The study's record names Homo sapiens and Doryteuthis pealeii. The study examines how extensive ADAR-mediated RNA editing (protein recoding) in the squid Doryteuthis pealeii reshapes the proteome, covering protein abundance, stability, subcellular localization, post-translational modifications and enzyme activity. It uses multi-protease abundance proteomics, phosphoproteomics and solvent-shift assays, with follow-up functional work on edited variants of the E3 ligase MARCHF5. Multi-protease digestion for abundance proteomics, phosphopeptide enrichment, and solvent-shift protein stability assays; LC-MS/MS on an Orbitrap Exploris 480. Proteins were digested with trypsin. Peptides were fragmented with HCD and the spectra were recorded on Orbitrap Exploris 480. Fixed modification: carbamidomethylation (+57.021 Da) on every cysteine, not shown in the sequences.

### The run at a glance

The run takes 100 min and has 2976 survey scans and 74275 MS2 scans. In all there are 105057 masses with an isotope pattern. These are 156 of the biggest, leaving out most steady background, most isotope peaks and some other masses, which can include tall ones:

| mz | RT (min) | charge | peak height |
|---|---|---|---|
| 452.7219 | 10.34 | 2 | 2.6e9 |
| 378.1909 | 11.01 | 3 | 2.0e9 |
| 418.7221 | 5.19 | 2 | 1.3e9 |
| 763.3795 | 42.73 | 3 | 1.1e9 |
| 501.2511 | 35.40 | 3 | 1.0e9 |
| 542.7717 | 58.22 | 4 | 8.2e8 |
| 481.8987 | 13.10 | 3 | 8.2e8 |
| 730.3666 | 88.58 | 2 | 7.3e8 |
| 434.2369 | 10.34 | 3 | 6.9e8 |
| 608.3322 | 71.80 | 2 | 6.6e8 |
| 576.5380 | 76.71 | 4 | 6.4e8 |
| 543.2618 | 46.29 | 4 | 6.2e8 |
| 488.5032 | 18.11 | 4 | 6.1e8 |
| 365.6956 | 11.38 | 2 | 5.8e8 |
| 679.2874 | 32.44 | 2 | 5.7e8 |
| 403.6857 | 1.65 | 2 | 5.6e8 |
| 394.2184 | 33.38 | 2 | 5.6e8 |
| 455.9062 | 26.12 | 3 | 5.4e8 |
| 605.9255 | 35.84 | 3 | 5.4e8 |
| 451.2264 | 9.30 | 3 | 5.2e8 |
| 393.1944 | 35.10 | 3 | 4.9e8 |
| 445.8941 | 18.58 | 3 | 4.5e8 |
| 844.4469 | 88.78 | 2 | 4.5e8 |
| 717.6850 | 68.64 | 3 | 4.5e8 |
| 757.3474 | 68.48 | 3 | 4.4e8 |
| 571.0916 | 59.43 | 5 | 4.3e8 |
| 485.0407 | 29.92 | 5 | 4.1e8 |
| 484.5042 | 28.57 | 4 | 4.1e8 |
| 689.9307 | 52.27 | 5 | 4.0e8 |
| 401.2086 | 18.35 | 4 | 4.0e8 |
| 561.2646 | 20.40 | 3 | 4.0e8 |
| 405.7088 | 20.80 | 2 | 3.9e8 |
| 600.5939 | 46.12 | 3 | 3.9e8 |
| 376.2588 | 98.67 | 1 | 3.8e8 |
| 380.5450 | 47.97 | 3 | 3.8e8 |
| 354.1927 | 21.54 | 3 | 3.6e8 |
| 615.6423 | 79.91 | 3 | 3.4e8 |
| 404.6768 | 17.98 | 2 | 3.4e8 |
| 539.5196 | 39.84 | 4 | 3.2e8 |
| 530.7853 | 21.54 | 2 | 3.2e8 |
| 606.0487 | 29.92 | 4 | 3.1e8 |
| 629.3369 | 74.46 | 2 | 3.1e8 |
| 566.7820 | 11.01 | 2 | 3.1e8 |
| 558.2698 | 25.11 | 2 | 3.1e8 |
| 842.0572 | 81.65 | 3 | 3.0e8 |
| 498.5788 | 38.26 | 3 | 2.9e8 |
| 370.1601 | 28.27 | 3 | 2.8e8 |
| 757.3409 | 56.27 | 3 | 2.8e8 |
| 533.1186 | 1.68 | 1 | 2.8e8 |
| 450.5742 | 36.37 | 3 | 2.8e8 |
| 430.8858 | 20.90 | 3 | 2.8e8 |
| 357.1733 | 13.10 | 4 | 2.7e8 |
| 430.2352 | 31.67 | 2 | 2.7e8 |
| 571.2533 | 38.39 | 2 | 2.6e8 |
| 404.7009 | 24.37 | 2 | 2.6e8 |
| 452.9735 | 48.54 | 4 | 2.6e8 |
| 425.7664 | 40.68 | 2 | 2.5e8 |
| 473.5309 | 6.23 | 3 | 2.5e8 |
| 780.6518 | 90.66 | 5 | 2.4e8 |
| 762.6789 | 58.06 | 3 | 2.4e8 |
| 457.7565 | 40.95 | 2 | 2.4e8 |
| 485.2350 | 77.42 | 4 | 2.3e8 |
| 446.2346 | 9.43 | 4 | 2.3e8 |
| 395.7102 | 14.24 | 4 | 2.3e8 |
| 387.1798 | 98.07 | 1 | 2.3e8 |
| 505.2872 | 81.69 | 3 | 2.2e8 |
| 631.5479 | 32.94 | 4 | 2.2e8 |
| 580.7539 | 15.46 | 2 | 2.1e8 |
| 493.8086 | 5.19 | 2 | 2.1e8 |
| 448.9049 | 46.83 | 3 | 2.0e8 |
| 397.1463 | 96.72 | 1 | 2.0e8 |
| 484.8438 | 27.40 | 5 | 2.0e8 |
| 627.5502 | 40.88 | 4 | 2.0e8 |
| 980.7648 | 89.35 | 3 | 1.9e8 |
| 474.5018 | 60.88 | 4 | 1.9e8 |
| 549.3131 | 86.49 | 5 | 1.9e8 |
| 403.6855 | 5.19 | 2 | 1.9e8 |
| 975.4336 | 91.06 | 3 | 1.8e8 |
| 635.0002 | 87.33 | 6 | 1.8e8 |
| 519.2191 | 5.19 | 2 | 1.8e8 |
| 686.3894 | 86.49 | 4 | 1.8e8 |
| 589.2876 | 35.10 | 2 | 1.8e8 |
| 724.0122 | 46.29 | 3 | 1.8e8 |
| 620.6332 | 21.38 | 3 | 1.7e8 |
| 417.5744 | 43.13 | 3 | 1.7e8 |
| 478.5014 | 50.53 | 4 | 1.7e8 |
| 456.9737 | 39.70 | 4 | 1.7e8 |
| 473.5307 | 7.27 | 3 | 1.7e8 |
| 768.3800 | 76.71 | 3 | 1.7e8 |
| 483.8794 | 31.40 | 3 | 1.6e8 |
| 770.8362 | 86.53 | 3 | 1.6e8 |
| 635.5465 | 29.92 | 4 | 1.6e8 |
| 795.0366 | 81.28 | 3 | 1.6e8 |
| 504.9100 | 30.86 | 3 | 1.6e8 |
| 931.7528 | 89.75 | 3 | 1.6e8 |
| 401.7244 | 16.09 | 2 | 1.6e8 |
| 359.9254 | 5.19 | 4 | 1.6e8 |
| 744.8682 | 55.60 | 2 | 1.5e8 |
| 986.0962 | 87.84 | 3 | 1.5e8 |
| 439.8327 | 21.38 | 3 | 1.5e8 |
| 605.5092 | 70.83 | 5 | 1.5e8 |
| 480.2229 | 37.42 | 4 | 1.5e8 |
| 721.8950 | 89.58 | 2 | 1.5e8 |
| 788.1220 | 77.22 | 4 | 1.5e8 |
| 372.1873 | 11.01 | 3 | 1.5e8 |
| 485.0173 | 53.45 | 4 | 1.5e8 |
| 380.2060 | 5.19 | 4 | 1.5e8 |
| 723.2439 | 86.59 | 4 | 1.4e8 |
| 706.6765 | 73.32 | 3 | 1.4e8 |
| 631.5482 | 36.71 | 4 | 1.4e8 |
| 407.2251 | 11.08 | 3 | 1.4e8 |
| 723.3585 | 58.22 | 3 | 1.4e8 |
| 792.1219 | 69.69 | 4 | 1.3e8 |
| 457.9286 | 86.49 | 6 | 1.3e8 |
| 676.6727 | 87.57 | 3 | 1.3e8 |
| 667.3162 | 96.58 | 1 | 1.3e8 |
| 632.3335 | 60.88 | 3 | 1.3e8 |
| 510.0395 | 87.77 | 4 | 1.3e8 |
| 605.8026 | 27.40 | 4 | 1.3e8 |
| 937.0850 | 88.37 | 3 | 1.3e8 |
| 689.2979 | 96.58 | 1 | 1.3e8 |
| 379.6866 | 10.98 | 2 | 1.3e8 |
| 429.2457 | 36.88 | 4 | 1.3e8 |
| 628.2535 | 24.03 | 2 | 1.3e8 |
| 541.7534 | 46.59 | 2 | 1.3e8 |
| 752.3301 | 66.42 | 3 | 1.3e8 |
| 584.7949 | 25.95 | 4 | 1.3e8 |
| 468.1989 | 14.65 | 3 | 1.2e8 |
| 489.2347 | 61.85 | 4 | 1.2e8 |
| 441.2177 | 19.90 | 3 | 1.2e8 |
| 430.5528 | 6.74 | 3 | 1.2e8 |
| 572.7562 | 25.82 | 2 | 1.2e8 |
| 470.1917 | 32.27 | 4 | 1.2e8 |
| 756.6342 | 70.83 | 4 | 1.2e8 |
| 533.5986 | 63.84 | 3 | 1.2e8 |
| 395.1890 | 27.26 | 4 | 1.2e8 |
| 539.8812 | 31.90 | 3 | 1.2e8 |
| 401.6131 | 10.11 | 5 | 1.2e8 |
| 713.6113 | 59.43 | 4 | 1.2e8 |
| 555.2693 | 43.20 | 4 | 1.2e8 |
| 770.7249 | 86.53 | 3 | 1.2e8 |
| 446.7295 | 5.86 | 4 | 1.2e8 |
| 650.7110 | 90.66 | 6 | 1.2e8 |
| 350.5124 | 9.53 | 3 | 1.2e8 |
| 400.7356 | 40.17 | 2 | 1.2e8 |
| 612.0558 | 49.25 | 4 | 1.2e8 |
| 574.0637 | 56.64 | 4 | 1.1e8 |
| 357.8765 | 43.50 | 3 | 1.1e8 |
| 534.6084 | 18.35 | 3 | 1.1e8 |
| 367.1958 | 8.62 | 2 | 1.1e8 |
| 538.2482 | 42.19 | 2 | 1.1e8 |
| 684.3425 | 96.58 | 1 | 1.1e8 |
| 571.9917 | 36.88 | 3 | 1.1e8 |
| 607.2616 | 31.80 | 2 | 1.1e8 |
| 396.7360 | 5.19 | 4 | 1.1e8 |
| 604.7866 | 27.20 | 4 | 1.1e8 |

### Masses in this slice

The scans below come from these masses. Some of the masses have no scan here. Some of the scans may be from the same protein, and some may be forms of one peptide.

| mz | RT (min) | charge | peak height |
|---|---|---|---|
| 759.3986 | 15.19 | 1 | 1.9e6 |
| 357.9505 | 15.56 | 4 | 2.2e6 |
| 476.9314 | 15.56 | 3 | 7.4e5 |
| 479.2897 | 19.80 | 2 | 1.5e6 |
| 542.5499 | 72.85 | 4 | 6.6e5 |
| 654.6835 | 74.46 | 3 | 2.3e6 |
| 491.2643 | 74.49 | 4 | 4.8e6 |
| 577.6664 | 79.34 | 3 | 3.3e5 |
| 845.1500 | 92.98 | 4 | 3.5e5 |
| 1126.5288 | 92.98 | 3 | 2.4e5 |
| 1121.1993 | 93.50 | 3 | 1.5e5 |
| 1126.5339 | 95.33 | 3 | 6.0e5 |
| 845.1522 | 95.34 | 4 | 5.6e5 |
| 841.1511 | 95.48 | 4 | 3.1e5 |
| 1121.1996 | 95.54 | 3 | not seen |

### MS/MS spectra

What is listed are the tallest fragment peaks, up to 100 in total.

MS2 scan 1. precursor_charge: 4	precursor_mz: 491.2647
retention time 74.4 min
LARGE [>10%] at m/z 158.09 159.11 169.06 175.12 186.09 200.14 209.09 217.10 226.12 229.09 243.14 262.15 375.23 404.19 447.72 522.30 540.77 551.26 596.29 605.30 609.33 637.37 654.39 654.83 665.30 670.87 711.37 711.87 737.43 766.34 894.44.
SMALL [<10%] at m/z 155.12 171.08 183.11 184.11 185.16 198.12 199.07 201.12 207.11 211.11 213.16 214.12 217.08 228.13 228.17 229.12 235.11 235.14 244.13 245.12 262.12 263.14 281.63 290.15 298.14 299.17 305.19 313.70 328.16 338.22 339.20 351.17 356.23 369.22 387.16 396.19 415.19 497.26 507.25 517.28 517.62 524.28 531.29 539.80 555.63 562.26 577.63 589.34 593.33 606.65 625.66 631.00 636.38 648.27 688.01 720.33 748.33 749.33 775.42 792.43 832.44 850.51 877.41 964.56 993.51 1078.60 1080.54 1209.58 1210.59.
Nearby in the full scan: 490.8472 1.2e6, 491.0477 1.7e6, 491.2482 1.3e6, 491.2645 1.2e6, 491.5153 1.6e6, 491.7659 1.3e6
Fragment assignments:
m/z 175.12: y_1+
m/z 290.15: y_2+
m/z 404.19: y_3+
m/z 551.26: y_4+
m/z 665.30: y_5+
m/z 766.34: y_6+
m/z 894.44: y_7+
m/z 447.72: y_7++
m/z 993.51: y_8+
m/z 497.26: y_8++
m/z 1080.54: y_9+
m/z 540.77: y_9++
m/z 1209.58: y_10+
m/z 605.30: y_10++
m/z 654.83: y_11++
m/z 711.37: y_12++
m/z 775.42: y_13++
m/z 517.28: y_13+++
m/z 832.44: y_14++
m/z 631.00: y_16+++
m/z 186.09: b_2+
m/z 299.17: b_3+
m/z 654.39: b_6+
m/z 387.16: y_3-NH3+
m/z 648.27: y_5-NH3+
m/z 748.33: y_6-H2O+
m/z 877.41: y_7-NH3+
m/z 596.29: y_10-H2O++
m/z 169.06: b_2-NH3+
m/z 396.19: b_4-NH3+
m/z 524.28: b_5-NH3+
m/z 262.15: b_5-H2O++
m/z 636.38: b_6-H2O+
m/z 637.37: b_6-NH3+
m/z 158.09: a_2+
m/z 185.16: internal LV-CO
m/z 199.07: internal ES-H2O
m/z 200.14: internal NL-CO
m/z 201.12: internal VE-CO
m/z 211.11: internal VE-H2O
m/z 213.16: internal LV
m/z 217.08: internal ES
m/z 228.13: internal NL
m/z 228.17: internal VK
m/z 229.12: internal VE
m/z 243.14: internal NK
m/z 262.12: internal NF
m/z 356.23: internal LNK
m/z 517.62: y_13+++ isotope
m/z 711.87: y_12++ isotope
m/z 1210.59: y_10+ isotope
Sequence: ANLNKLVESVKTNFNDR (confidence 99%)
From: 60S ribosomal protein L7a (Q66V63, Doryteuthis pealeii)

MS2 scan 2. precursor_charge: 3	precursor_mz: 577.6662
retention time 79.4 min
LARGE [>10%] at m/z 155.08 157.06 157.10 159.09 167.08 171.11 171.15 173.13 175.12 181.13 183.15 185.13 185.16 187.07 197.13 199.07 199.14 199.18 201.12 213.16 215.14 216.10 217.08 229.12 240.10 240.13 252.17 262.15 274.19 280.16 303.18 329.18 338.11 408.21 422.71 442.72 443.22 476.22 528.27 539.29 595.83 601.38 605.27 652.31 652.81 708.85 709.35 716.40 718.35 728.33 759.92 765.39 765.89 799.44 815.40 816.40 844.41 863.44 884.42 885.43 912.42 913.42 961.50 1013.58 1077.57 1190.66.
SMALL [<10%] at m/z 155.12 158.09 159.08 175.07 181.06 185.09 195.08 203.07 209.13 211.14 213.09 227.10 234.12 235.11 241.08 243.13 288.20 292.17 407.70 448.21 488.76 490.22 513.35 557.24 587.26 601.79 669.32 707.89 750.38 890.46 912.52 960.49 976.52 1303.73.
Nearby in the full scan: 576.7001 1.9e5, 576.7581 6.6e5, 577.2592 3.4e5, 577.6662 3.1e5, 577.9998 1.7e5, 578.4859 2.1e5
Fragment assignments:
m/z 175.12: y_1+
m/z 303.18: y_2+
m/z 601.38: y_5+
m/z 716.40: y_6+
m/z 863.44: y_7+
m/z 976.52: y_8+
m/z 488.76: y_8++
m/z 1077.57: y_9+
m/z 539.29: y_9++
m/z 1190.66: y_10+
m/z 595.83: y_10++
m/z 1303.73: y_11+
m/z 759.92: y_13++
m/z 213.16: b_2+
m/z 158.09: y_1-NH3+
m/z 799.44: y_7-CH4SO+
m/z 912.52: y_8-CH4SO+
m/z 1013.58: y_9-CH4SO+
m/z 707.89: y_12-NH3++
m/z 185.16: a_2+
Sequence: IVSQLLTLM[+15.9949]DGLKQR (confidence 99%)
From: Transitional endoplasmic reticulum ATPase (VCP, P55072, Homo sapiens)

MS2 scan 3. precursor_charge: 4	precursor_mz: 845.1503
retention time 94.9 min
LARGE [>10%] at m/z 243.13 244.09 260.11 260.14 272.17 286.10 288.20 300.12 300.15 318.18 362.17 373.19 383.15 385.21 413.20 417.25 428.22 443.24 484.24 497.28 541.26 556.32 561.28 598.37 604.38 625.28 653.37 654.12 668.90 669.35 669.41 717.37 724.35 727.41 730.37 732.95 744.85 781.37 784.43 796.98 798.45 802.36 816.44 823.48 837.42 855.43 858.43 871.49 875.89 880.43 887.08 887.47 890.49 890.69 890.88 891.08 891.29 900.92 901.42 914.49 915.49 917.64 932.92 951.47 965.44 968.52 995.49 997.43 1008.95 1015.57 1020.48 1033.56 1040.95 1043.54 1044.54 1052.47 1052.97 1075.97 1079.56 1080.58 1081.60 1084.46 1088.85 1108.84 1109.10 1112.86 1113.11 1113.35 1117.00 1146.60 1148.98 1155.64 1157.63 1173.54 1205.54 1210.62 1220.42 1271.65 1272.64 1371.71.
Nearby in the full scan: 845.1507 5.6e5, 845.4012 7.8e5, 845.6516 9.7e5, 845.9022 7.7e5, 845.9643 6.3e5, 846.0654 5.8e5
Fragment assignments:
m/z 625.28: y_5+
m/z 724.35: y_6+
m/z 781.37: y_7+
m/z 880.43: y_8+
m/z 951.47: y_9+
m/z 1079.56: y_10+
m/z 744.85: y_13++
m/z 802.36: y_14++
m/z 875.89: y_15++
m/z 932.92: y_16++
m/z 997.43: y_17++
m/z 1040.95: y_18++
m/z 1084.46: y_19++
m/z 1148.98: y_20++
m/z 1205.54: y_21++
m/z 965.44: y_25+++
m/z 1088.85: y_29+++
m/z 300.12: b_3+
m/z 413.20: b_4+
m/z 484.24: b_5+
m/z 541.26: b_6+
m/z 669.35: b_7+
m/z 855.43: b_8+
m/z 428.22: b_8++
m/z 968.52: b_9+
m/z 1081.60: b_10+
m/z 1210.62: b_11+
m/z 561.28: y_5-CH4SO+
m/z 717.37: y_7-CH4SO+
m/z 816.44: y_8-CH4SO+
m/z 887.47: y_9-CH4SO+
m/z 1015.57: y_10-CH4SO+
m/z 1146.60: y_11-CH4SO+
m/z 900.92: y_16-CH4SO++
m/z 1008.95: y_18-CH4SO++
m/z 1052.47: y_19-CH4SO++
m/z 1117.00: y_20-CH4SO++
m/z 837.42: b_8-H2O+
m/z 1075.97: b_19-NH3++
m/z 385.21: a_4+
m/z 300.15: internal ADL
m/z 443.24: internal AGKW
m/z 901.42: y_16-CH4SO++ isotope
m/z 1052.97: y_19-CH4SO++ isotope
Sequence: [+42.0106]-AADLAGKWILESSENFDDYMKAVGVGM[+15.9949]VM[+15.9949]R (confidence 99%)
From: Sodium/calcium exchanger regulatory protein 1 (C4N147, Doryteuthis pealeii)

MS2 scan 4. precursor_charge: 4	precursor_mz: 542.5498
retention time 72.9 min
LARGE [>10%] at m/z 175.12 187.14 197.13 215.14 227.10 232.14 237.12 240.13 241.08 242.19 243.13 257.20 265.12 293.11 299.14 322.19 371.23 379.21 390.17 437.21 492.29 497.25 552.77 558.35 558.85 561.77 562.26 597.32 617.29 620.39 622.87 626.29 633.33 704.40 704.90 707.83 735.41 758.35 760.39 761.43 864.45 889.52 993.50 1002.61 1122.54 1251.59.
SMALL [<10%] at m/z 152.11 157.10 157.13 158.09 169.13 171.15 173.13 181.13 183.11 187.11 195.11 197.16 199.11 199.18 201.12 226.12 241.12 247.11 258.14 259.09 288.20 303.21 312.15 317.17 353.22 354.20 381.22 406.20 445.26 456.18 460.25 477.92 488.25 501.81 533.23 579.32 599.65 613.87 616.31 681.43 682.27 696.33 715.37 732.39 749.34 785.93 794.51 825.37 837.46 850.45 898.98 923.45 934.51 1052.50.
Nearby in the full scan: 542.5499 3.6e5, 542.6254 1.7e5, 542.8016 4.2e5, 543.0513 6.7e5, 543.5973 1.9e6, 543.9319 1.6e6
Fragment assignments:
m/z 889.52: y_7+
m/z 445.26: y_7++
m/z 1002.61: y_8+
m/z 501.81: y_8++
m/z 558.35: y_9++
m/z 622.87: y_10++
m/z 704.40: y_11++
m/z 785.93: y_12++
m/z 850.45: y_13++
m/z 898.98: y_14++
m/z 599.65: y_14+++
m/z 258.14: b_2+
m/z 371.23: b_3+
m/z 597.32: b_5+
m/z 760.39: b_6+
m/z 923.45: b_7+
m/z 1052.50: b_8+
m/z 613.87: y_10-H2O++
m/z 240.13: b_2-H2O+
m/z 241.12: b_2-NH3+
m/z 353.22: b_3-H2O+
m/z 354.20: b_3-NH3+
m/z 579.32: b_5-H2O+
m/z 732.39: a_6+
m/z 704.90: y_11++ isotope
Sequence: KELPEYYELIRKPVDFK (confidence 90%); or KELPEYYELIKRPVDFK (confidence 5%)
Two adjacent residues could be the other way round.
From: SWI/SNF-related matrix-associated actin-dependent regulator of chromatin subfamily A member 2 (SMARCA2, P51531, Homo sapiens) (or a close relative)

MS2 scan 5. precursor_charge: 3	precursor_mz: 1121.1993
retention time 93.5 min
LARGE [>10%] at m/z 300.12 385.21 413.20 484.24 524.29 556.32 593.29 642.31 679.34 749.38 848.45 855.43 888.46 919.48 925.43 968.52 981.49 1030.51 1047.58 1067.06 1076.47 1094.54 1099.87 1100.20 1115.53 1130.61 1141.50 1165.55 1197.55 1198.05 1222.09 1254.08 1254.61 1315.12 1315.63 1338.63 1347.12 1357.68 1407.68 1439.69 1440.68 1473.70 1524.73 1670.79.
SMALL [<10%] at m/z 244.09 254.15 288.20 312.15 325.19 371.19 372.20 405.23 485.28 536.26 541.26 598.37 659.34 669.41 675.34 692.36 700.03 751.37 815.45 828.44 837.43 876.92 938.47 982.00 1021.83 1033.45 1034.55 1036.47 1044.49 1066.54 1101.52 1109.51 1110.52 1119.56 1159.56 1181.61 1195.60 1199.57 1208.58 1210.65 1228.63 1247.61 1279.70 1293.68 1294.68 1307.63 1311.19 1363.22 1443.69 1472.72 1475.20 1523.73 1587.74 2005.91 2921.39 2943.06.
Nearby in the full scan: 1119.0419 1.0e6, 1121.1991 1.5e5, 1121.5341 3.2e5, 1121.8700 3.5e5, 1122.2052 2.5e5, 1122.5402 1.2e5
Relative to scan 3, the neutral mass is about 16.00 Da lighter. Recurring here: scan 3's b_3+, b_4+, b_5+, b_6+, b_8+, b_9+ and b_11+. Moved by the same mass, divided by the ion's charge: that scan's y_19++ to 1076.47, y_21++ to 1197.55.
Fragment assignments:
m/z 405.23: y_3+
m/z 536.26: y_4+
m/z 593.29: y_5+
m/z 692.36: y_6+
m/z 749.38: y_7+
m/z 848.45: y_8+
m/z 919.48: y_9+
m/z 1047.58: y_10+
m/z 524.29: y_10++
m/z 1357.68: y_12+
m/z 679.34: y_12++
m/z 1472.72: y_13+
m/z 1587.74: y_14+
m/z 1076.47: y_19++
m/z 1197.55: y_21++
m/z 1254.08: y_22++
m/z 1347.12: y_23++
m/z 1439.69: y_25++
m/z 1475.20: y_26++
m/z 300.12: b_3+
m/z 413.20: b_4+
m/z 484.24: b_5+
m/z 541.26: b_6+
m/z 855.43: b_8+
m/z 968.52: b_9+
m/z 1210.65: b_11+
m/z 1293.68: y_12-CH4SO+
m/z 1523.73: y_14-CH4SO+
m/z 1165.55: y_21-CH4SO++
m/z 1222.09: y_22-CH4SO++
m/z 1315.12: y_23-CH4SO++
m/z 1407.68: y_25-CH4SO++
m/z 837.43: b_8-H2O+
m/z 385.21: a_4+
m/z 1099.87: prec-CH4SO+++
m/z 1115.53: prec-NH3+++
m/z 244.09: internal EN
m/z 371.19: internal ADLA
m/z 372.20: internal GKW
m/z 485.28: internal GKWI
m/z 1100.20: prec-CH4SO+++ isotope
m/z 1198.05: y_21++ isotope
m/z 1294.68: y_12-CH4SO+ isotope
m/z 1315.63: y_23-CH4SO++ isotope
m/z 1524.73: y_14-CH4SO+ isotope
Sequence: [+42.0106]-AADLAGKWILESSENFDDYM[+15.9949]KAVGVGMVMR (confidence 99%)
From: Sodium/calcium exchanger regulatory protein 1 (C4N147, Doryteuthis pealeii)

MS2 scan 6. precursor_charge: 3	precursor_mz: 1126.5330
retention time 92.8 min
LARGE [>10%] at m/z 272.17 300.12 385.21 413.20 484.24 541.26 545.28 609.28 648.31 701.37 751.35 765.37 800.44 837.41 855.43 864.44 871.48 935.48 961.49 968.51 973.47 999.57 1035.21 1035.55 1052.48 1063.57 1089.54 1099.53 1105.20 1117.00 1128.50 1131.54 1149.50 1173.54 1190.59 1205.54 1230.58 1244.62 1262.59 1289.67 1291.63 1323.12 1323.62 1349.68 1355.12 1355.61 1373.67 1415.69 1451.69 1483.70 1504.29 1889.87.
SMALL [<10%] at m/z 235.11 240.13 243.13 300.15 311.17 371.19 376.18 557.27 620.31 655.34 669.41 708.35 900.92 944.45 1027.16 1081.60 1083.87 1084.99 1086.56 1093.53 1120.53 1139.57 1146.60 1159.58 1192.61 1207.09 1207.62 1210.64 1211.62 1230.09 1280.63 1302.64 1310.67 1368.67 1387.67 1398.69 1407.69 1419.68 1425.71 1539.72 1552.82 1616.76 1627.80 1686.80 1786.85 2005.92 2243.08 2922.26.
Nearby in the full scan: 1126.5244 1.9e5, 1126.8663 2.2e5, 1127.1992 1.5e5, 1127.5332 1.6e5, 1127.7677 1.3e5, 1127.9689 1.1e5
The same neutral mass as scan 3, in a different charge state, but 2 min earlier. A modification may sit on another residue here, which would move the fragments between the two sites. Shared peaks include that scan's b_4+, b_5+, b_6+, b_8+, b_9+, b_10+, b_11+ and y_21++.
Fragment assignments:
m/z 609.28: y_5+
m/z 708.35: y_6+
m/z 765.37: y_7+
m/z 864.44: y_8+
m/z 935.48: y_9+
m/z 1063.57: y_10+
m/z 1373.67: y_12+
m/z 1205.54: y_21++
m/z 1355.12: y_23++
m/z 1539.72: y_27++
m/z 300.12: b_3+
m/z 413.20: b_4+
m/z 484.24: b_5+
m/z 541.26: b_6+
m/z 855.43: b_8+
m/z 968.51: b_9+
m/z 1081.60: b_10+
m/z 1210.64: b_11+
m/z 1627.80: b_15+
m/z 1889.87: b_17+
m/z 545.28: y_5-CH4SO+
m/z 701.37: y_7-CH4SO+
m/z 800.44: y_8-CH4SO+
m/z 871.48: y_9-CH4SO+
m/z 999.57: y_10-CH4SO+
m/z 1686.80: y_15-CH4SO+
m/z 1173.54: y_21-CH4SO++
m/z 1323.12: y_23-CH4SO++
m/z 837.41: b_8-H2O+
m/z 1192.61: b_11-H2O+
m/z 1280.63: b_12-NH3+
m/z 1149.50: b_20-NH3++
m/z 385.21: a_4+
m/z 1105.20: prec-CH4SO+++
m/z 1120.53: prec-H2O+++
m/z 300.15: internal ADL
m/z 371.19: internal ADLA
m/z 1323.62: y_23-CH4SO++ isotope
m/z 1355.61: y_23++ isotope
Sequence: [+42.0106]-AADLAGKWILESSENFDDYM[+15.9949]KAVGVGMVM[+15.9949]R (confidence 55%); or [+42.0106]-AADLAGKWILESSENFDDYM[+15.9949]KAVGVGM[+15.9949]VMR (confidence 40%)
Localization is not certain.
From: Sodium/calcium exchanger regulatory protein 1 (C4N147, Doryteuthis pealeii)

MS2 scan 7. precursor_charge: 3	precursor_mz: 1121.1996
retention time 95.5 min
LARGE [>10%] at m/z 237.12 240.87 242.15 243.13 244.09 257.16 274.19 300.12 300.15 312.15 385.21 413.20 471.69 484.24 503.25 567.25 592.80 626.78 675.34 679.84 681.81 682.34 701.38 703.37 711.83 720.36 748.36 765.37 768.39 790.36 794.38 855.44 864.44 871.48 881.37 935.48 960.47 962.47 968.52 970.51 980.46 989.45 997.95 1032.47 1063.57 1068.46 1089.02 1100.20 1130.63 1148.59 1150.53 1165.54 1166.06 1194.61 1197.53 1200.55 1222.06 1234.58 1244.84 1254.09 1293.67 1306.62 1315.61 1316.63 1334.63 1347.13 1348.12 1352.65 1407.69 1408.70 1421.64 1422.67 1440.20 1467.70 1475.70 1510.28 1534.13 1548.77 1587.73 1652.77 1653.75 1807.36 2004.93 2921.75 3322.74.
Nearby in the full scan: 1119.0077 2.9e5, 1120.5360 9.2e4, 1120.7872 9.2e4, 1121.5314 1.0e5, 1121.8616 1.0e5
The same precursor as scan 5, but 2 min later. A modification may sit on another residue here, which would move the fragments between the two sites. Recurring here: that scan's b_4+, b_5+, b_8+, b_9+, y_14+, y_21++, y_22++ and y_23++.
Fragment assignments:
m/z 765.37: y_7+
m/z 864.44: y_8+
m/z 935.48: y_9+
m/z 1063.57: y_10+
m/z 1194.61: y_11+
m/z 1587.73: y_14+
m/z 794.38: y_14++
m/z 989.45: y_17++
m/z 1197.53: y_21++
m/z 1254.09: y_22++
m/z 1347.13: y_23++
m/z 300.12: b_3+
m/z 413.20: b_4+
m/z 484.24: b_5+
m/z 855.44: b_8+
m/z 968.52: b_9+
m/z 2004.93: b_18+
m/z 701.38: y_7-CH4SO+
m/z 748.36: y_7-NH3+
m/z 871.48: y_9-CH4SO+
m/z 1293.67: y_12-CH4SO+
m/z 1408.70: y_13-CH4SO+
m/z 1165.54: y_21-CH4SO++
m/z 385.21: a_4+
m/z 242.15: internal LAG
m/z 257.16: internal AGK
m/z 300.15: internal ADL
Sequence: [+42.0106]-AADLAGKWILESSENFDDYMKAVGVGM[+15.9949]VMR (confidence 50%); or [+42.0106]-AADLAGKWILESSENFDDYMKAVGVGMVM[+15.9949]R (confidence 40%)
Localization is not certain.
From: Sodium/calcium exchanger regulatory protein 1 (C4N147, Doryteuthis pealeii)

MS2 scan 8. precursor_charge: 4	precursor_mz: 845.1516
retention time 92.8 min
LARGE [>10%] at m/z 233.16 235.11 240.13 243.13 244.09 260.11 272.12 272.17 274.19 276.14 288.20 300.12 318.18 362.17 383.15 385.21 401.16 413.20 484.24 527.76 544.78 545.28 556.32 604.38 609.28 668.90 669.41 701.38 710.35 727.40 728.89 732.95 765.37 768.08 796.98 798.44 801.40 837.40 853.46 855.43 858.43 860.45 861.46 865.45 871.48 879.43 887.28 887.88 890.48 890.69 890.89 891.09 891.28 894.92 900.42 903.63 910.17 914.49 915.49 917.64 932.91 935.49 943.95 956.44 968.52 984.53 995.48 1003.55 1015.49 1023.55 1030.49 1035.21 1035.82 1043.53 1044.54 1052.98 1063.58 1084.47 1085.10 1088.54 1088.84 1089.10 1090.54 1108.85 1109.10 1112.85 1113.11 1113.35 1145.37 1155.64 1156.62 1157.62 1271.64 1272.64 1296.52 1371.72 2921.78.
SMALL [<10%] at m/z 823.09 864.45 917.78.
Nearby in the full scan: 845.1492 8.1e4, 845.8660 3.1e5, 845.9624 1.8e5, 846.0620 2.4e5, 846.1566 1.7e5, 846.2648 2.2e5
Fragment assignments:
m/z 609.28: y_5+
m/z 765.37: y_7+
m/z 864.45: y_8+
m/z 935.49: y_9+
m/z 1063.58: y_10+
m/z 932.91: y_16++
m/z 1088.84: y_29+++
m/z 300.12: b_3+
m/z 413.20: b_4+
m/z 484.24: b_5+
m/z 855.43: b_8+
m/z 968.52: b_9+
m/z 1084.47: b_19++
m/z 545.28: y_5-CH4SO+
m/z 701.38: y_7-CH4SO+
m/z 871.48: y_9-CH4SO+
m/z 879.43: b_16-NH3++
m/z 272.12: a_3+
m/z 385.21: a_4+
Sequence: [+42.0106]-AADLAGKWILESSENFDDYM[+15.9949]KAVGVGMVM[+15.9949]R (confidence 50%); or [+42.0106]-AADLAGKWILESSENFDDYM[+15.9949]KAVGVGM[+15.9949]VMR (confidence 40%)
Localization is not certain.
From: Sodium/calcium exchanger regulatory protein 1 (C4N147, Doryteuthis pealeii)

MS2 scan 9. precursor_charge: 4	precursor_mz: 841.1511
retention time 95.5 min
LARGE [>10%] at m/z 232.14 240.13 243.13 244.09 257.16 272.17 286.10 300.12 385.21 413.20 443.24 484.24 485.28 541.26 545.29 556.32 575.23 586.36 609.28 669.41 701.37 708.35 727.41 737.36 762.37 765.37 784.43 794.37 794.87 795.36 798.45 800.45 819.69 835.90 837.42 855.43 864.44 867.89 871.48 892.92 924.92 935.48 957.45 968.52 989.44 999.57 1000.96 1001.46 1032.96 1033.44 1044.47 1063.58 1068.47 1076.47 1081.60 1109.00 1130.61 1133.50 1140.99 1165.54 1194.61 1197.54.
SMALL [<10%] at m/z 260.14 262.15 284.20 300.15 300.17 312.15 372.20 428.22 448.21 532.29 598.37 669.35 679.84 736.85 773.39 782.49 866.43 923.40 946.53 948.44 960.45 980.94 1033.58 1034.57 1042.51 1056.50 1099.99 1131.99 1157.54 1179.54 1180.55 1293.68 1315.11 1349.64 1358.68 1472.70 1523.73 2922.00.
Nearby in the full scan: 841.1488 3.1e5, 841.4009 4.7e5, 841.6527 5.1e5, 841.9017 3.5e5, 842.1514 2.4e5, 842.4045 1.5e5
Same neutral mass as scan 5, in a different charge state, but 2 min later. A modification may sit on another residue here, which would move the fragments between the two sites. Shared peaks include that scan's b_4+, b_5+, b_6+, b_8+, b_9+, y_13+, y_19++ and y_21++.
Fragment assignments:
m/z 609.28: y_5+
m/z 708.35: y_6+
m/z 765.37: y_7+
m/z 864.44: y_8+
m/z 935.48: y_9+
m/z 532.29: y_10++
m/z 1194.61: y_11+
m/z 1472.70: y_13+
m/z 736.85: y_13++
m/z 794.37: y_14++
m/z 867.89: y_15++
m/z 924.92: y_16++
m/z 989.44: y_17++
m/z 1032.96: y_18++
m/z 1076.47: y_19++
m/z 1140.99: y_20++
m/z 1197.54: y_21++
m/z 300.12: b_3+
m/z 413.20: b_4+
m/z 484.24: b_5+
m/z 541.26: b_6+
m/z 669.35: b_7+
m/z 855.43: b_8+
m/z 428.22: b_8++
m/z 968.52: b_9+
m/z 1081.60: b_10+
m/z 545.29: y_5-CH4SO+
m/z 701.37: y_7-CH4SO+
m/z 800.45: y_8-CH4SO+
m/z 871.48: y_9-CH4SO+
m/z 999.57: y_10-CH4SO+
m/z 1130.61: y_11-CH4SO+
m/z 1293.68: y_12-CH4SO+
m/z 1523.73: y_14-CH4SO+
m/z 762.37: y_14-CH4SO++
m/z 835.90: y_15-CH4SO++
m/z 892.92: y_16-CH4SO++
m/z 957.45: y_17-CH4SO++
m/z 980.94: y_17-NH3++
m/z 1000.96: y_18-CH4SO++
m/z 1044.47: y_19-CH4SO++
m/z 1109.00: y_20-CH4SO++
m/z 1131.99: y_20-H2O++
m/z 1165.54: y_21-CH4SO++
m/z 837.42: b_8-H2O+
m/z 385.21: a_4+
m/z 243.13: internal LE
m/z 244.09: internal EN
m/z 257.16: internal AGK
m/z 260.14: internal MK
m/z 272.17: internal WI-CO
m/z 300.15: internal ADL
m/z 300.17: internal WI
m/z 372.20: internal GKW
m/z 443.24: internal AGKW
m/z 485.28: internal GKWI
m/z 737.36: y_13++ isotope
m/z 794.87: y_14++ isotope
m/z 1001.46: y_18-CH4SO++ isotope
Sequence: [+42.0106]-AADLAGKWILESSENFDDYMKAVGVGM[+15.9949]VMR (confidence 55%); or [+42.0106]-AADLAGKWILESSENFDDYMKAVGVGMVM[+15.9949]R (confidence 45%)
Localization is not certain.
From: Sodium/calcium exchanger regulatory protein 1 (C4N147, Doryteuthis pealeii)

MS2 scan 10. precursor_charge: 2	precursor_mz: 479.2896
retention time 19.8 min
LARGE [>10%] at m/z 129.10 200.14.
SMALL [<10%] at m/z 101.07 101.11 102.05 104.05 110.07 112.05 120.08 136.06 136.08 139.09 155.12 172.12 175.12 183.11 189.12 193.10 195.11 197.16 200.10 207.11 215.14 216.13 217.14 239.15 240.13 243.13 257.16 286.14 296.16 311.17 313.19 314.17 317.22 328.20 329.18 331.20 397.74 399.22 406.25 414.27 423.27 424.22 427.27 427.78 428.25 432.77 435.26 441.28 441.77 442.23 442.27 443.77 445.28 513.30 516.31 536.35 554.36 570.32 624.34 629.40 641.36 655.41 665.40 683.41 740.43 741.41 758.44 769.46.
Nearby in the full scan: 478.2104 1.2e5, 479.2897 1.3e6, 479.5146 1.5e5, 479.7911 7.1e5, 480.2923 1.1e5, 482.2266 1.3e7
Fragment assignments:
m/z 189.12: y_2+
m/z 317.22: y_3+
m/z 445.28: y_4+
m/z 516.31: y_5+
m/z 629.40: y_6+
m/z 758.44: y_7+
m/z 443.77: y_8++
m/z 200.14: b_2+
m/z 329.18: b_3+
m/z 442.27: b_4+
m/z 513.30: b_5+
m/z 641.36: b_6+
m/z 769.46: b_7+
m/z 441.77: b_8++
m/z 427.27: y_4-H2O+
m/z 428.25: y_4-NH3+
m/z 740.43: y_7-H2O+
m/z 741.41: y_7-NH3+
m/z 435.26: y_8-NH3++
m/z 183.11: b_2-NH3+
m/z 311.17: b_3-H2O+
m/z 624.34: b_6-NH3+
m/z 432.77: b_8-H2O++
m/z 414.27: a_4+
m/z 296.16: internal EIA-H2O
m/z 313.19: internal IAQ
m/z 314.17: internal EIA
m/z 328.20: internal AQK
m/z 441.28: internal IAQK
m/z 442.23: internal EIAQ
m/z 101.07: imm. Q
m/z 101.11: imm. K
m/z 102.05: imm. E
Sequence: AKEIAQKLG (confidence 99%)
From: 60S ribosomal protein L7a (Q66V63, Doryteuthis pealeii)

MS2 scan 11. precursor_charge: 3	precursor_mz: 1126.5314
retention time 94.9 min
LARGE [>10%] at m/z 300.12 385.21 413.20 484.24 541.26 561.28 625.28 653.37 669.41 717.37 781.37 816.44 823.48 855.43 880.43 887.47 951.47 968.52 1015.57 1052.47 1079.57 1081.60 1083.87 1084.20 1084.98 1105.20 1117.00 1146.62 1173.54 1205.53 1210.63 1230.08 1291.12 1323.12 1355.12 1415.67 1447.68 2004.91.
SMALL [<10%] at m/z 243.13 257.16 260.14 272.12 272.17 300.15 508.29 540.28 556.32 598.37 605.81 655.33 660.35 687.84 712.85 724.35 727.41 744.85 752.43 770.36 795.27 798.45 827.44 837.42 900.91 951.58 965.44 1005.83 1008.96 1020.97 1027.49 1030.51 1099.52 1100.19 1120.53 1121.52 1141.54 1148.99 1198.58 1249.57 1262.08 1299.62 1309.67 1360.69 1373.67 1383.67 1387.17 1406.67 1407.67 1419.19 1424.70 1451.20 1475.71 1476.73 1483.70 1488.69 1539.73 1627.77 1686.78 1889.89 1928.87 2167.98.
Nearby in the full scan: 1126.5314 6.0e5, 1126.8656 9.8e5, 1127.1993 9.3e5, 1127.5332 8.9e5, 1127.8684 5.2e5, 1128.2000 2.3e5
Same neutral mass as scan 3, at another charge and at about the same time. Shared peaks include scan 3's y_6+, y_7+, y_8+, y_9+, y_10+, y_13++, y_20++ and y_21++.
Fragment assignments:
m/z 625.28: y_5+
m/z 724.35: y_6+
m/z 781.37: y_7+
m/z 880.43: y_8+
m/z 951.47: y_9+
m/z 1079.57: y_10+
m/z 540.28: y_10++
m/z 605.81: y_11++
m/z 1373.67: y_12+
m/z 1488.69: y_13+
m/z 744.85: y_13++
m/z 1148.99: y_20++
m/z 1205.53: y_21++
m/z 1262.08: y_22++
m/z 1355.12: y_23++
m/z 1447.68: y_25++
m/z 1539.73: y_27++
m/z 300.12: b_3+
m/z 413.20: b_4+
m/z 484.24: b_5+
m/z 541.26: b_6+
m/z 855.43: b_8+
m/z 968.52: b_9+
m/z 1081.60: b_10+
m/z 1210.63: b_11+
m/z 1627.77: b_15+
m/z 1889.89: b_17+
m/z 2004.91: b_18+
m/z 2167.98: b_19+
m/z 1249.57: b_22++
m/z 561.28: y_5-CH4SO+
m/z 660.35: y_6-CH4SO+
m/z 717.37: y_7-CH4SO+
m/z 816.44: y_8-CH4SO+
m/z 887.47: y_9-CH4SO+
m/z 1015.57: y_10-CH4SO+
m/z 508.29: y_10-CH4SO++
m/z 1309.67: y_12-CH4SO+
m/z 1424.70: y_13-CH4SO+
m/z 712.85: y_13-CH4SO++
m/z 1686.78: y_15-CH4SO+
m/z 1117.00: y_20-CH4SO++
m/z 1173.54: y_21-CH4SO++
m/z 1230.08: y_22-CH4SO++
m/z 1323.12: y_23-CH4SO++
m/z 1415.67: y_25-CH4SO++
m/z 837.42: b_8-H2O+
m/z 272.12: a_3+
m/z 385.21: a_4+
m/z 827.44: a_8+
m/z 1105.20: prec-CH4SO+++
m/z 1120.53: prec-H2O+++
m/z 243.13: internal LE
m/z 257.16: internal AGK
m/z 260.14: internal MK
m/z 300.15: internal ADL
Sequence: [+42.0106]-AADLAGKWILESSENFDDYMKAVGVGM[+15.9949]VM[+15.9949]R (confidence 99%)
From: Sodium/calcium exchanger regulatory protein 1 (C4N147, Doryteuthis pealeii)

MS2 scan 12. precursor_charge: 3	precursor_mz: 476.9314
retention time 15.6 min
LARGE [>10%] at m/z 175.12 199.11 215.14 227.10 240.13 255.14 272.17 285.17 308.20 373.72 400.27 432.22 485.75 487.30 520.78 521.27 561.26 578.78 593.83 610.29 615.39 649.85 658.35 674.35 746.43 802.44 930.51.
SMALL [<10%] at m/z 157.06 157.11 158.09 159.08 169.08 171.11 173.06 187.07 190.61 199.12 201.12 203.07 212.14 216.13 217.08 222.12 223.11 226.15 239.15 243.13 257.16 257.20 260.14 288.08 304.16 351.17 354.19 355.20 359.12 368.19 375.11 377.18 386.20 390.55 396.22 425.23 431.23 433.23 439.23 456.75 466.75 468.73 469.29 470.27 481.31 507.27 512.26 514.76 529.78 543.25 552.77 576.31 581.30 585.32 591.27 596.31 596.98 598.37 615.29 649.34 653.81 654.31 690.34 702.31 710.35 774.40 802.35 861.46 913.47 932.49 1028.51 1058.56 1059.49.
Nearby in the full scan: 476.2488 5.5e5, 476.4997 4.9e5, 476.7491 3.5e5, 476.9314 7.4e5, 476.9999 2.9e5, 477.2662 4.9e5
Fragment assignments:
m/z 175.12: y_1+
m/z 304.16: y_2+
m/z 432.22: y_3+
m/z 561.26: y_4+
m/z 674.35: y_5+
m/z 802.44: y_6+
m/z 930.51: y_7+
m/z 1058.56: y_8+
m/z 529.78: y_8++
m/z 593.83: y_9++
m/z 396.22: y_9+++
m/z 658.35: y_10++
m/z 243.13: b_2+
m/z 157.11: y_1-H2O+
m/z 158.09: y_1-NH3+
m/z 543.25: y_4-H2O+
m/z 913.47: y_7-NH3+
m/z 456.75: y_7-H2O++
m/z 520.78: y_8-H2O++
m/z 521.27: y_8-NH3++
m/z 585.32: y_9-NH3++
m/z 649.34: y_10-H2O++
m/z 215.14: a_2+
m/z 368.19: internal EKQ-H2O
m/z 386.20: internal EKQ
m/z 649.85: y_10-H2O++ isotope
Sequence: LEKQQKIEQER (confidence 99%)
From: SWI/SNF-related matrix-associated actin-dependent regulator of chromatin subfamily A member 2 (SMARCA2, P51531, Homo sapiens) (or a close relative)

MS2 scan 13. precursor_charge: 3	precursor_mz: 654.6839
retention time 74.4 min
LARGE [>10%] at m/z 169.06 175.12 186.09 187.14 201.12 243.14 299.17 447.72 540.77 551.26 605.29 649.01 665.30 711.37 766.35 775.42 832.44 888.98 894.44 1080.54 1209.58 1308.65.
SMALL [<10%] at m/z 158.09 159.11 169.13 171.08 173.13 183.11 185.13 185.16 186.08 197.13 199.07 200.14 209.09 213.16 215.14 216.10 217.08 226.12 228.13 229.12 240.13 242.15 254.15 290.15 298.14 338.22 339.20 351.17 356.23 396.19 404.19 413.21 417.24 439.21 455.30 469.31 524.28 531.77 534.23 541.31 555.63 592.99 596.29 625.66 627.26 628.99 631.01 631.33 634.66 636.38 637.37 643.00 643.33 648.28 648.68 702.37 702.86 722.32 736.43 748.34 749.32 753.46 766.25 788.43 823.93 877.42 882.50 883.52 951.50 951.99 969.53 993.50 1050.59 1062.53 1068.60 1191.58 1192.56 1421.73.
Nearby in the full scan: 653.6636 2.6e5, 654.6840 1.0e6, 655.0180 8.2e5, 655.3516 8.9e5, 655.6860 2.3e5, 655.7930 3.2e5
Same neutral mass as scan 1, in a different charge state and at about the same time. Recurring here: scan 1's y_9+, y_9++, y_10+, y_10++, y_12++, y_13++, y_14++ and y_16+++.
Fragment assignments:
m/z 175.12: y_1+
m/z 290.15: y_2+
m/z 404.19: y_3+
m/z 551.26: y_4+
m/z 665.30: y_5+
m/z 766.35: y_6+
m/z 894.44: y_7+
m/z 447.72: y_7++
m/z 993.50: y_8+
m/z 1080.54: y_9+
m/z 540.77: y_9++
m/z 1209.58: y_10+
m/z 605.29: y_10++
m/z 1308.65: y_11+
m/z 1421.73: y_12+
m/z 711.37: y_12++
m/z 775.42: y_13++
m/z 832.44: y_14++
m/z 888.98: y_15++
m/z 592.99: y_15+++
m/z 631.01: y_16+++
m/z 186.09: b_2+
m/z 299.17: b_3+
m/z 413.21: b_4+
m/z 753.46: b_7+
m/z 882.50: b_8+
m/z 969.53: b_9+
m/z 1068.60: b_10+
m/z 534.23: y_4-NH3+
m/z 648.28: y_5-NH3+
m/z 748.34: y_6-H2O+
m/z 749.32: y_6-NH3+
m/z 877.42: y_7-NH3+
m/z 439.21: y_7-NH3++
m/z 1062.53: y_9-H2O+
m/z 531.77: y_9-H2O++
m/z 1191.58: y_10-H2O+
m/z 1192.56: y_10-NH3+
m/z 596.29: y_10-H2O++
m/z 702.37: y_12-H2O++
m/z 702.86: y_12-NH3++
m/z 823.93: y_14-NH3++
m/z 169.06: b_2-NH3+
m/z 396.19: b_4-NH3+
m/z 524.28: b_5-NH3+
m/z 636.38: b_6-H2O+
m/z 637.37: b_6-NH3+
m/z 736.43: b_7-NH3+
m/z 1050.59: b_10-H2O+
m/z 158.09: a_2+
m/z 648.68: prec-H2O+++
m/z 649.01: prec-NH3+++
m/z 185.16: internal LV-CO
m/z 199.07: internal ES-H2O
m/z 200.14: internal NL-CO
m/z 201.12: internal VE-CO
m/z 213.16: internal LV
m/z 216.10: internal TN
m/z 217.08: internal ES
m/z 228.13: internal NL
m/z 229.12: internal VE
m/z 243.14: internal NK
m/z 356.23: internal LNK
m/z 455.30: internal NKLV
m/z 469.31: internal LNKL
Sequence: ANLNKLVESVKTNFNDR (confidence 99%)
From: 60S ribosomal protein L7a (Q66V63, Doryteuthis pealeii)

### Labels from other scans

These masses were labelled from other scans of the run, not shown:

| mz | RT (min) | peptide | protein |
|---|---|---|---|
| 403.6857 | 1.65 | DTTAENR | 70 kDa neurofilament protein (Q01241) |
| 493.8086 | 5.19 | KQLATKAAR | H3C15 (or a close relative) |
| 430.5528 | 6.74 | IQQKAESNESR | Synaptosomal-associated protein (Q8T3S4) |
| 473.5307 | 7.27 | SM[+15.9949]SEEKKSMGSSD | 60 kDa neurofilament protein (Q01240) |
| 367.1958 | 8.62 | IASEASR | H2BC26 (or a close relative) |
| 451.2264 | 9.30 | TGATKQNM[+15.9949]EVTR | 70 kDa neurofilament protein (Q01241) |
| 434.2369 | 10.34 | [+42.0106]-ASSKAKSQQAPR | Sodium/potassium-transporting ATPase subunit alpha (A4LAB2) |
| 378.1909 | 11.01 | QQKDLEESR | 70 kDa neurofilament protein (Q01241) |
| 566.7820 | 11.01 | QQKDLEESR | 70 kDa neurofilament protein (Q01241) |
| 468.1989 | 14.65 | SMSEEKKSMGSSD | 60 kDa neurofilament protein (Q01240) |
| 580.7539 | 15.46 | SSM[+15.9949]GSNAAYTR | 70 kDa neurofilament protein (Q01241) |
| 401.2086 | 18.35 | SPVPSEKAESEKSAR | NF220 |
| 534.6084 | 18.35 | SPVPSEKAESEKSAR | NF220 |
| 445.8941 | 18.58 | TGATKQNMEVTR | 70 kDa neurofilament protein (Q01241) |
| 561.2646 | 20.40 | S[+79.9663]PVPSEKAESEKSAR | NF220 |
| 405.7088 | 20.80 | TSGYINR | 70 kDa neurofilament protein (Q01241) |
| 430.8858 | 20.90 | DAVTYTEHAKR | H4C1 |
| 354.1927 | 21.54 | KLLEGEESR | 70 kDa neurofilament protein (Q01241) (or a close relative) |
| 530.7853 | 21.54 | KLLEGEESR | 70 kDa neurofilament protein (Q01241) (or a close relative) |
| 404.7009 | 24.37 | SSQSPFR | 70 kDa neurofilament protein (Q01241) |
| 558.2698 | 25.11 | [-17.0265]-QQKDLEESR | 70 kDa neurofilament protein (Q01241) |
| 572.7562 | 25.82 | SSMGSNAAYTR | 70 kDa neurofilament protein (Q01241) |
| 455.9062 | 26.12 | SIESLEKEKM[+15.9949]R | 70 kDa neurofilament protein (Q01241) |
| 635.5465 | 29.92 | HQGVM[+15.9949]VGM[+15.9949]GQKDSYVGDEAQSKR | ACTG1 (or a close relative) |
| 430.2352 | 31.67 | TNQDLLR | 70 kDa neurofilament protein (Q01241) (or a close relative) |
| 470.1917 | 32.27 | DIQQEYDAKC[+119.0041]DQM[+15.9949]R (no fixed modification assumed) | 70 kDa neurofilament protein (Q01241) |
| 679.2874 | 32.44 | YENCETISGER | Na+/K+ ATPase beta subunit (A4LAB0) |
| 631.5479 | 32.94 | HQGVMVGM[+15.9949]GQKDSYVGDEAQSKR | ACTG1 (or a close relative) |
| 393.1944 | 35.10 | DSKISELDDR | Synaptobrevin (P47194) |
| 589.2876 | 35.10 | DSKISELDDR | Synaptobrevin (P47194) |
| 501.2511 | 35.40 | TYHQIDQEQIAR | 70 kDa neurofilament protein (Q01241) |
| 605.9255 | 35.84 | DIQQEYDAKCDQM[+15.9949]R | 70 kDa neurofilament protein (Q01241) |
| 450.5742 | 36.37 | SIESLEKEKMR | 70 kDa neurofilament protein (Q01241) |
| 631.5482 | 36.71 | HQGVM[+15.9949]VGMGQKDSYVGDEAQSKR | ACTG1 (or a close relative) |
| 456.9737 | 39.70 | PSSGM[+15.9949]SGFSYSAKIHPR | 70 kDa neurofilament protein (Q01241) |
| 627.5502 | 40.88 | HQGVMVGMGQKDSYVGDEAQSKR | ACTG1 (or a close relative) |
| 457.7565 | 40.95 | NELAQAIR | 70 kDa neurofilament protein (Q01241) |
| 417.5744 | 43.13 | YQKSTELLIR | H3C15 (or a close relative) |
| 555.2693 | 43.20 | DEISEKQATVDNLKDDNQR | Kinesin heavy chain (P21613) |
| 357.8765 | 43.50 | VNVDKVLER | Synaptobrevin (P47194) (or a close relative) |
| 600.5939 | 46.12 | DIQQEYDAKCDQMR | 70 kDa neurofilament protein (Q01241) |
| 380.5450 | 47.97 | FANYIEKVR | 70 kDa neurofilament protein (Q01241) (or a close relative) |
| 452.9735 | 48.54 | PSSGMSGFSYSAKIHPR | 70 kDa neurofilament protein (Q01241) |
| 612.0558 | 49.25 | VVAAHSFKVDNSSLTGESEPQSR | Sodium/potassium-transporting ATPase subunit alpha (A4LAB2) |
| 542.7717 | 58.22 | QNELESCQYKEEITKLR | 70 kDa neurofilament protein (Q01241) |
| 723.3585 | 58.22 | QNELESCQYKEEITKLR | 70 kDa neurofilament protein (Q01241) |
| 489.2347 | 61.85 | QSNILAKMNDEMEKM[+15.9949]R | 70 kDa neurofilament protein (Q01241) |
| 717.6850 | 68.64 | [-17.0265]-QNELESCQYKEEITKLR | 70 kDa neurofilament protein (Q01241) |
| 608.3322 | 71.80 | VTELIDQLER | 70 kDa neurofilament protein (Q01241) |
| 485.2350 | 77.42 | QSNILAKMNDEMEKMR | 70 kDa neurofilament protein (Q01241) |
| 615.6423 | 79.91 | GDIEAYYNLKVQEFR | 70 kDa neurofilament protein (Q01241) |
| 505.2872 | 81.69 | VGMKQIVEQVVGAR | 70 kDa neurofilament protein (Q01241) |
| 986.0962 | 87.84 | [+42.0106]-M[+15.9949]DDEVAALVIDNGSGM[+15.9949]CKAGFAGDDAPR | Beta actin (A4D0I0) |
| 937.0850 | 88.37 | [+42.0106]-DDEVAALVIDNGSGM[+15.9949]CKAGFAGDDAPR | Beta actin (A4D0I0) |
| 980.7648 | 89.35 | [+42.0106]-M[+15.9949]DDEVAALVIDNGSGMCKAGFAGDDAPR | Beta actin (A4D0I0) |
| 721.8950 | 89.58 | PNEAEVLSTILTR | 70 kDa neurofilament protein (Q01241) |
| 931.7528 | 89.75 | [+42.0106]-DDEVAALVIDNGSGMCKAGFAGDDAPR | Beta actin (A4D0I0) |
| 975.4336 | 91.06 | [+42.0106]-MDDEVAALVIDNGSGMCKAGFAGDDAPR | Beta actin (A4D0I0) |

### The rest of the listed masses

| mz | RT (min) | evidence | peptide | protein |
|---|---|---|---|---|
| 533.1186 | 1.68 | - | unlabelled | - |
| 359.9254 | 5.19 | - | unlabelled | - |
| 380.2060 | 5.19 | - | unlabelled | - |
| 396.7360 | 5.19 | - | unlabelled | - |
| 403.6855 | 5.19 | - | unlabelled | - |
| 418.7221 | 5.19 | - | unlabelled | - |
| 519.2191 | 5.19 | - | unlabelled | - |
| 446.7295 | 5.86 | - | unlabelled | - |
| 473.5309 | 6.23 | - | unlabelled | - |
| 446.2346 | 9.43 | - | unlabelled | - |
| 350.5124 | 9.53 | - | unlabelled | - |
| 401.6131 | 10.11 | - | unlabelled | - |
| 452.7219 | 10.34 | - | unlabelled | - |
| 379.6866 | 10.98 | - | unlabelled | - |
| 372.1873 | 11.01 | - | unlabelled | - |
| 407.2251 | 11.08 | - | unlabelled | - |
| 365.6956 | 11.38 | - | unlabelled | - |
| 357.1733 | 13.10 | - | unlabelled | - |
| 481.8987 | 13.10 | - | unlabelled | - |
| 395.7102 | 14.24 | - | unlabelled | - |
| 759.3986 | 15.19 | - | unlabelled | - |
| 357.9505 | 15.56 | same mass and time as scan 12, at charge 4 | LEKQQKIEQER | SMARCA2 (or a close relative) |
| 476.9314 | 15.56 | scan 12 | LEKQQKIEQER | SMARCA2 (or a close relative) |
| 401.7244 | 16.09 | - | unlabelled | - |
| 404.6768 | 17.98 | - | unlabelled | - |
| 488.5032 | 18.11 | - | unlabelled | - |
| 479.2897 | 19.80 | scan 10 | AKEIAQKLG | 60S ribosomal protein L7a (Q66V63) |
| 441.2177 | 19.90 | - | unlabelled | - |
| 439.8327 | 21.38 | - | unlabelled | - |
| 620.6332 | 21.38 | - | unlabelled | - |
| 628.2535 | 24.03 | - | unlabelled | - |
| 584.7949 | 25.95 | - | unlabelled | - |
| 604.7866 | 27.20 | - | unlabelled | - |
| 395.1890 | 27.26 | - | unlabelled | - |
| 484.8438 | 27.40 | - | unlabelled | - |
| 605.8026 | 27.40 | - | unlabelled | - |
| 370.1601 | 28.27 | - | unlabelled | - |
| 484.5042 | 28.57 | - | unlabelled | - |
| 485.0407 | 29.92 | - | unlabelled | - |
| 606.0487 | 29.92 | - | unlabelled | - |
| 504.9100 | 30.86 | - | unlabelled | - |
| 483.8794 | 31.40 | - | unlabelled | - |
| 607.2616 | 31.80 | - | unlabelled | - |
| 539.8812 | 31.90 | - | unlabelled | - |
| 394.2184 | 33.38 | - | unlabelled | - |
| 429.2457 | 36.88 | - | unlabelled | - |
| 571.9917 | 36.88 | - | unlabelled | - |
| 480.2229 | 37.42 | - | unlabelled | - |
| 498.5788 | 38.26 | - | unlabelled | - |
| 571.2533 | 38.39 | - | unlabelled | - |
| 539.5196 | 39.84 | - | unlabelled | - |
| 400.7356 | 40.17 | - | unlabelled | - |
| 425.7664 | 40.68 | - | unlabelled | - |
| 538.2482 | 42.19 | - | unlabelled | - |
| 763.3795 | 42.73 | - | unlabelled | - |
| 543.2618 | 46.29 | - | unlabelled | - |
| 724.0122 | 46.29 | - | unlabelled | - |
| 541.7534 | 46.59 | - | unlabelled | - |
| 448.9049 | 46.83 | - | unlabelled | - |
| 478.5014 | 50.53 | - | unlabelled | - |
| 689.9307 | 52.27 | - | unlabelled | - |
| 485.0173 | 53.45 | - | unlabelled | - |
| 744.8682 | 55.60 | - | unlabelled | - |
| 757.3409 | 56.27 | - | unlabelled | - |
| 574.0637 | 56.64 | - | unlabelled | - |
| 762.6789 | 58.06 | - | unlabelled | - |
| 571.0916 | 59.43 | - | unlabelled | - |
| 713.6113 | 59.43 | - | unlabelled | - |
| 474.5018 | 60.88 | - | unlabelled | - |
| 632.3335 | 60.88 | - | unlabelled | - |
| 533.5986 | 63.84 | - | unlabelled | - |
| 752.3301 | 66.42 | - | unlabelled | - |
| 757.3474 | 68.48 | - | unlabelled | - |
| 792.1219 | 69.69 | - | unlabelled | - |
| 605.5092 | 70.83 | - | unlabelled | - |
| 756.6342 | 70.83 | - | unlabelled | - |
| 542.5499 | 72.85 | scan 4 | KELPEYYELIRKPVDFK | SMARCA2 (or a close relative) |
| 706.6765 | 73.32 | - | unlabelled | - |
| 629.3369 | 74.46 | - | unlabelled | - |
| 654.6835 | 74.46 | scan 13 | ANLNKLVESVKTNFNDR | 60S ribosomal protein L7a (Q66V63) |
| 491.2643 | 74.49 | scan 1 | ANLNKLVESVKTNFNDR | 60S ribosomal protein L7a (Q66V63) |
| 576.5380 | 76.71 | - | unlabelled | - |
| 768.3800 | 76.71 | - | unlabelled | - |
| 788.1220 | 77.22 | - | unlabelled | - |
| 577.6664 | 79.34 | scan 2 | IVSQLLTLM[+15.9949]DGLKQR | VCP |
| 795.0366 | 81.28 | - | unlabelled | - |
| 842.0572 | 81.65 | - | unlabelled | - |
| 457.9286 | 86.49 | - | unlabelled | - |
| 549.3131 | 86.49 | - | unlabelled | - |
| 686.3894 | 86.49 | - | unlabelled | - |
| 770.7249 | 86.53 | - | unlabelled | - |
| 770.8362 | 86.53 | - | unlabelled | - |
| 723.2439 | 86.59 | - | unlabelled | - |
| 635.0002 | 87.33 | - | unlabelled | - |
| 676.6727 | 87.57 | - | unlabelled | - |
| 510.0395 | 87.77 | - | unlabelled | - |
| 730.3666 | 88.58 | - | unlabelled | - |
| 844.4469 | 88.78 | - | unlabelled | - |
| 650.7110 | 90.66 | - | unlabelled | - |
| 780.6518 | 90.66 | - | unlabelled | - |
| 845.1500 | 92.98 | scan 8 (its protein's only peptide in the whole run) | [+42.0106]-AADLAGKWILESSENFDDYM[+15.9949]KAVGVGMVM[+15.9949]R (site uncertain) | Sodium/calcium exchanger regulatory protein 1 (C4N147) (rests on one peptide) |
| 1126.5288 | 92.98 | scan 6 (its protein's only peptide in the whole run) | [+42.0106]-AADLAGKWILESSENFDDYM[+15.9949]KAVGVGMVM[+15.9949]R (site uncertain) | Sodium/calcium exchanger regulatory protein 1 (C4N147) (rests on one peptide) |
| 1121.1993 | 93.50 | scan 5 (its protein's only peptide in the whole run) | [+42.0106]-AADLAGKWILESSENFDDYM[+15.9949]KAVGVGMVMR | Sodium/calcium exchanger regulatory protein 1 (C4N147) (rests on one peptide) |
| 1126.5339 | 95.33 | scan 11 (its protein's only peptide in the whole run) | [+42.0106]-AADLAGKWILESSENFDDYMKAVGVGM[+15.9949]VM[+15.9949]R | Sodium/calcium exchanger regulatory protein 1 (C4N147) (rests on one peptide) |
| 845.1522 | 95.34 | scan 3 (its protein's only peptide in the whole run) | [+42.0106]-AADLAGKWILESSENFDDYMKAVGVGM[+15.9949]VM[+15.9949]R | Sodium/calcium exchanger regulatory protein 1 (C4N147) (rests on one peptide) |
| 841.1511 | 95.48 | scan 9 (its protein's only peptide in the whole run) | [+42.0106]-AADLAGKWILESSENFDDYMKAVGVGM[+15.9949]VMR (site uncertain) | Sodium/calcium exchanger regulatory protein 1 (C4N147) (rests on one peptide) |
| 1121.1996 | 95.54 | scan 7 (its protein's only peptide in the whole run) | [+42.0106]-AADLAGKWILESSENFDDYMKAVGVGM[+15.9949]VMR (site uncertain) | Sodium/calcium exchanger regulatory protein 1 (C4N147) (rests on one peptide) |
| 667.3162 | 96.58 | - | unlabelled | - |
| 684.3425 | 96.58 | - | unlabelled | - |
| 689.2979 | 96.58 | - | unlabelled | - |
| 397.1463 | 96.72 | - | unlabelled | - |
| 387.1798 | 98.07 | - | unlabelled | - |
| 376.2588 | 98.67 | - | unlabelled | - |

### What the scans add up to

- Scans 1, 10 and 13: 2 peptides of 60S ribosomal protein L7a (Q66V63, Doryteuthis pealeii). These scans cover residues 218-234 and 263-271 of its 271 residues.
- Scans 4 and 12: 2 peptides of SWI/SNF-related matrix-associated actin-dependent regulator of chromatin subfamily A member 2 (SMARCA2, P51531, Homo sapiens). These scans cover residues 432-442 and 1434-1450 of its 1590 residues. Each could also come from a close relative.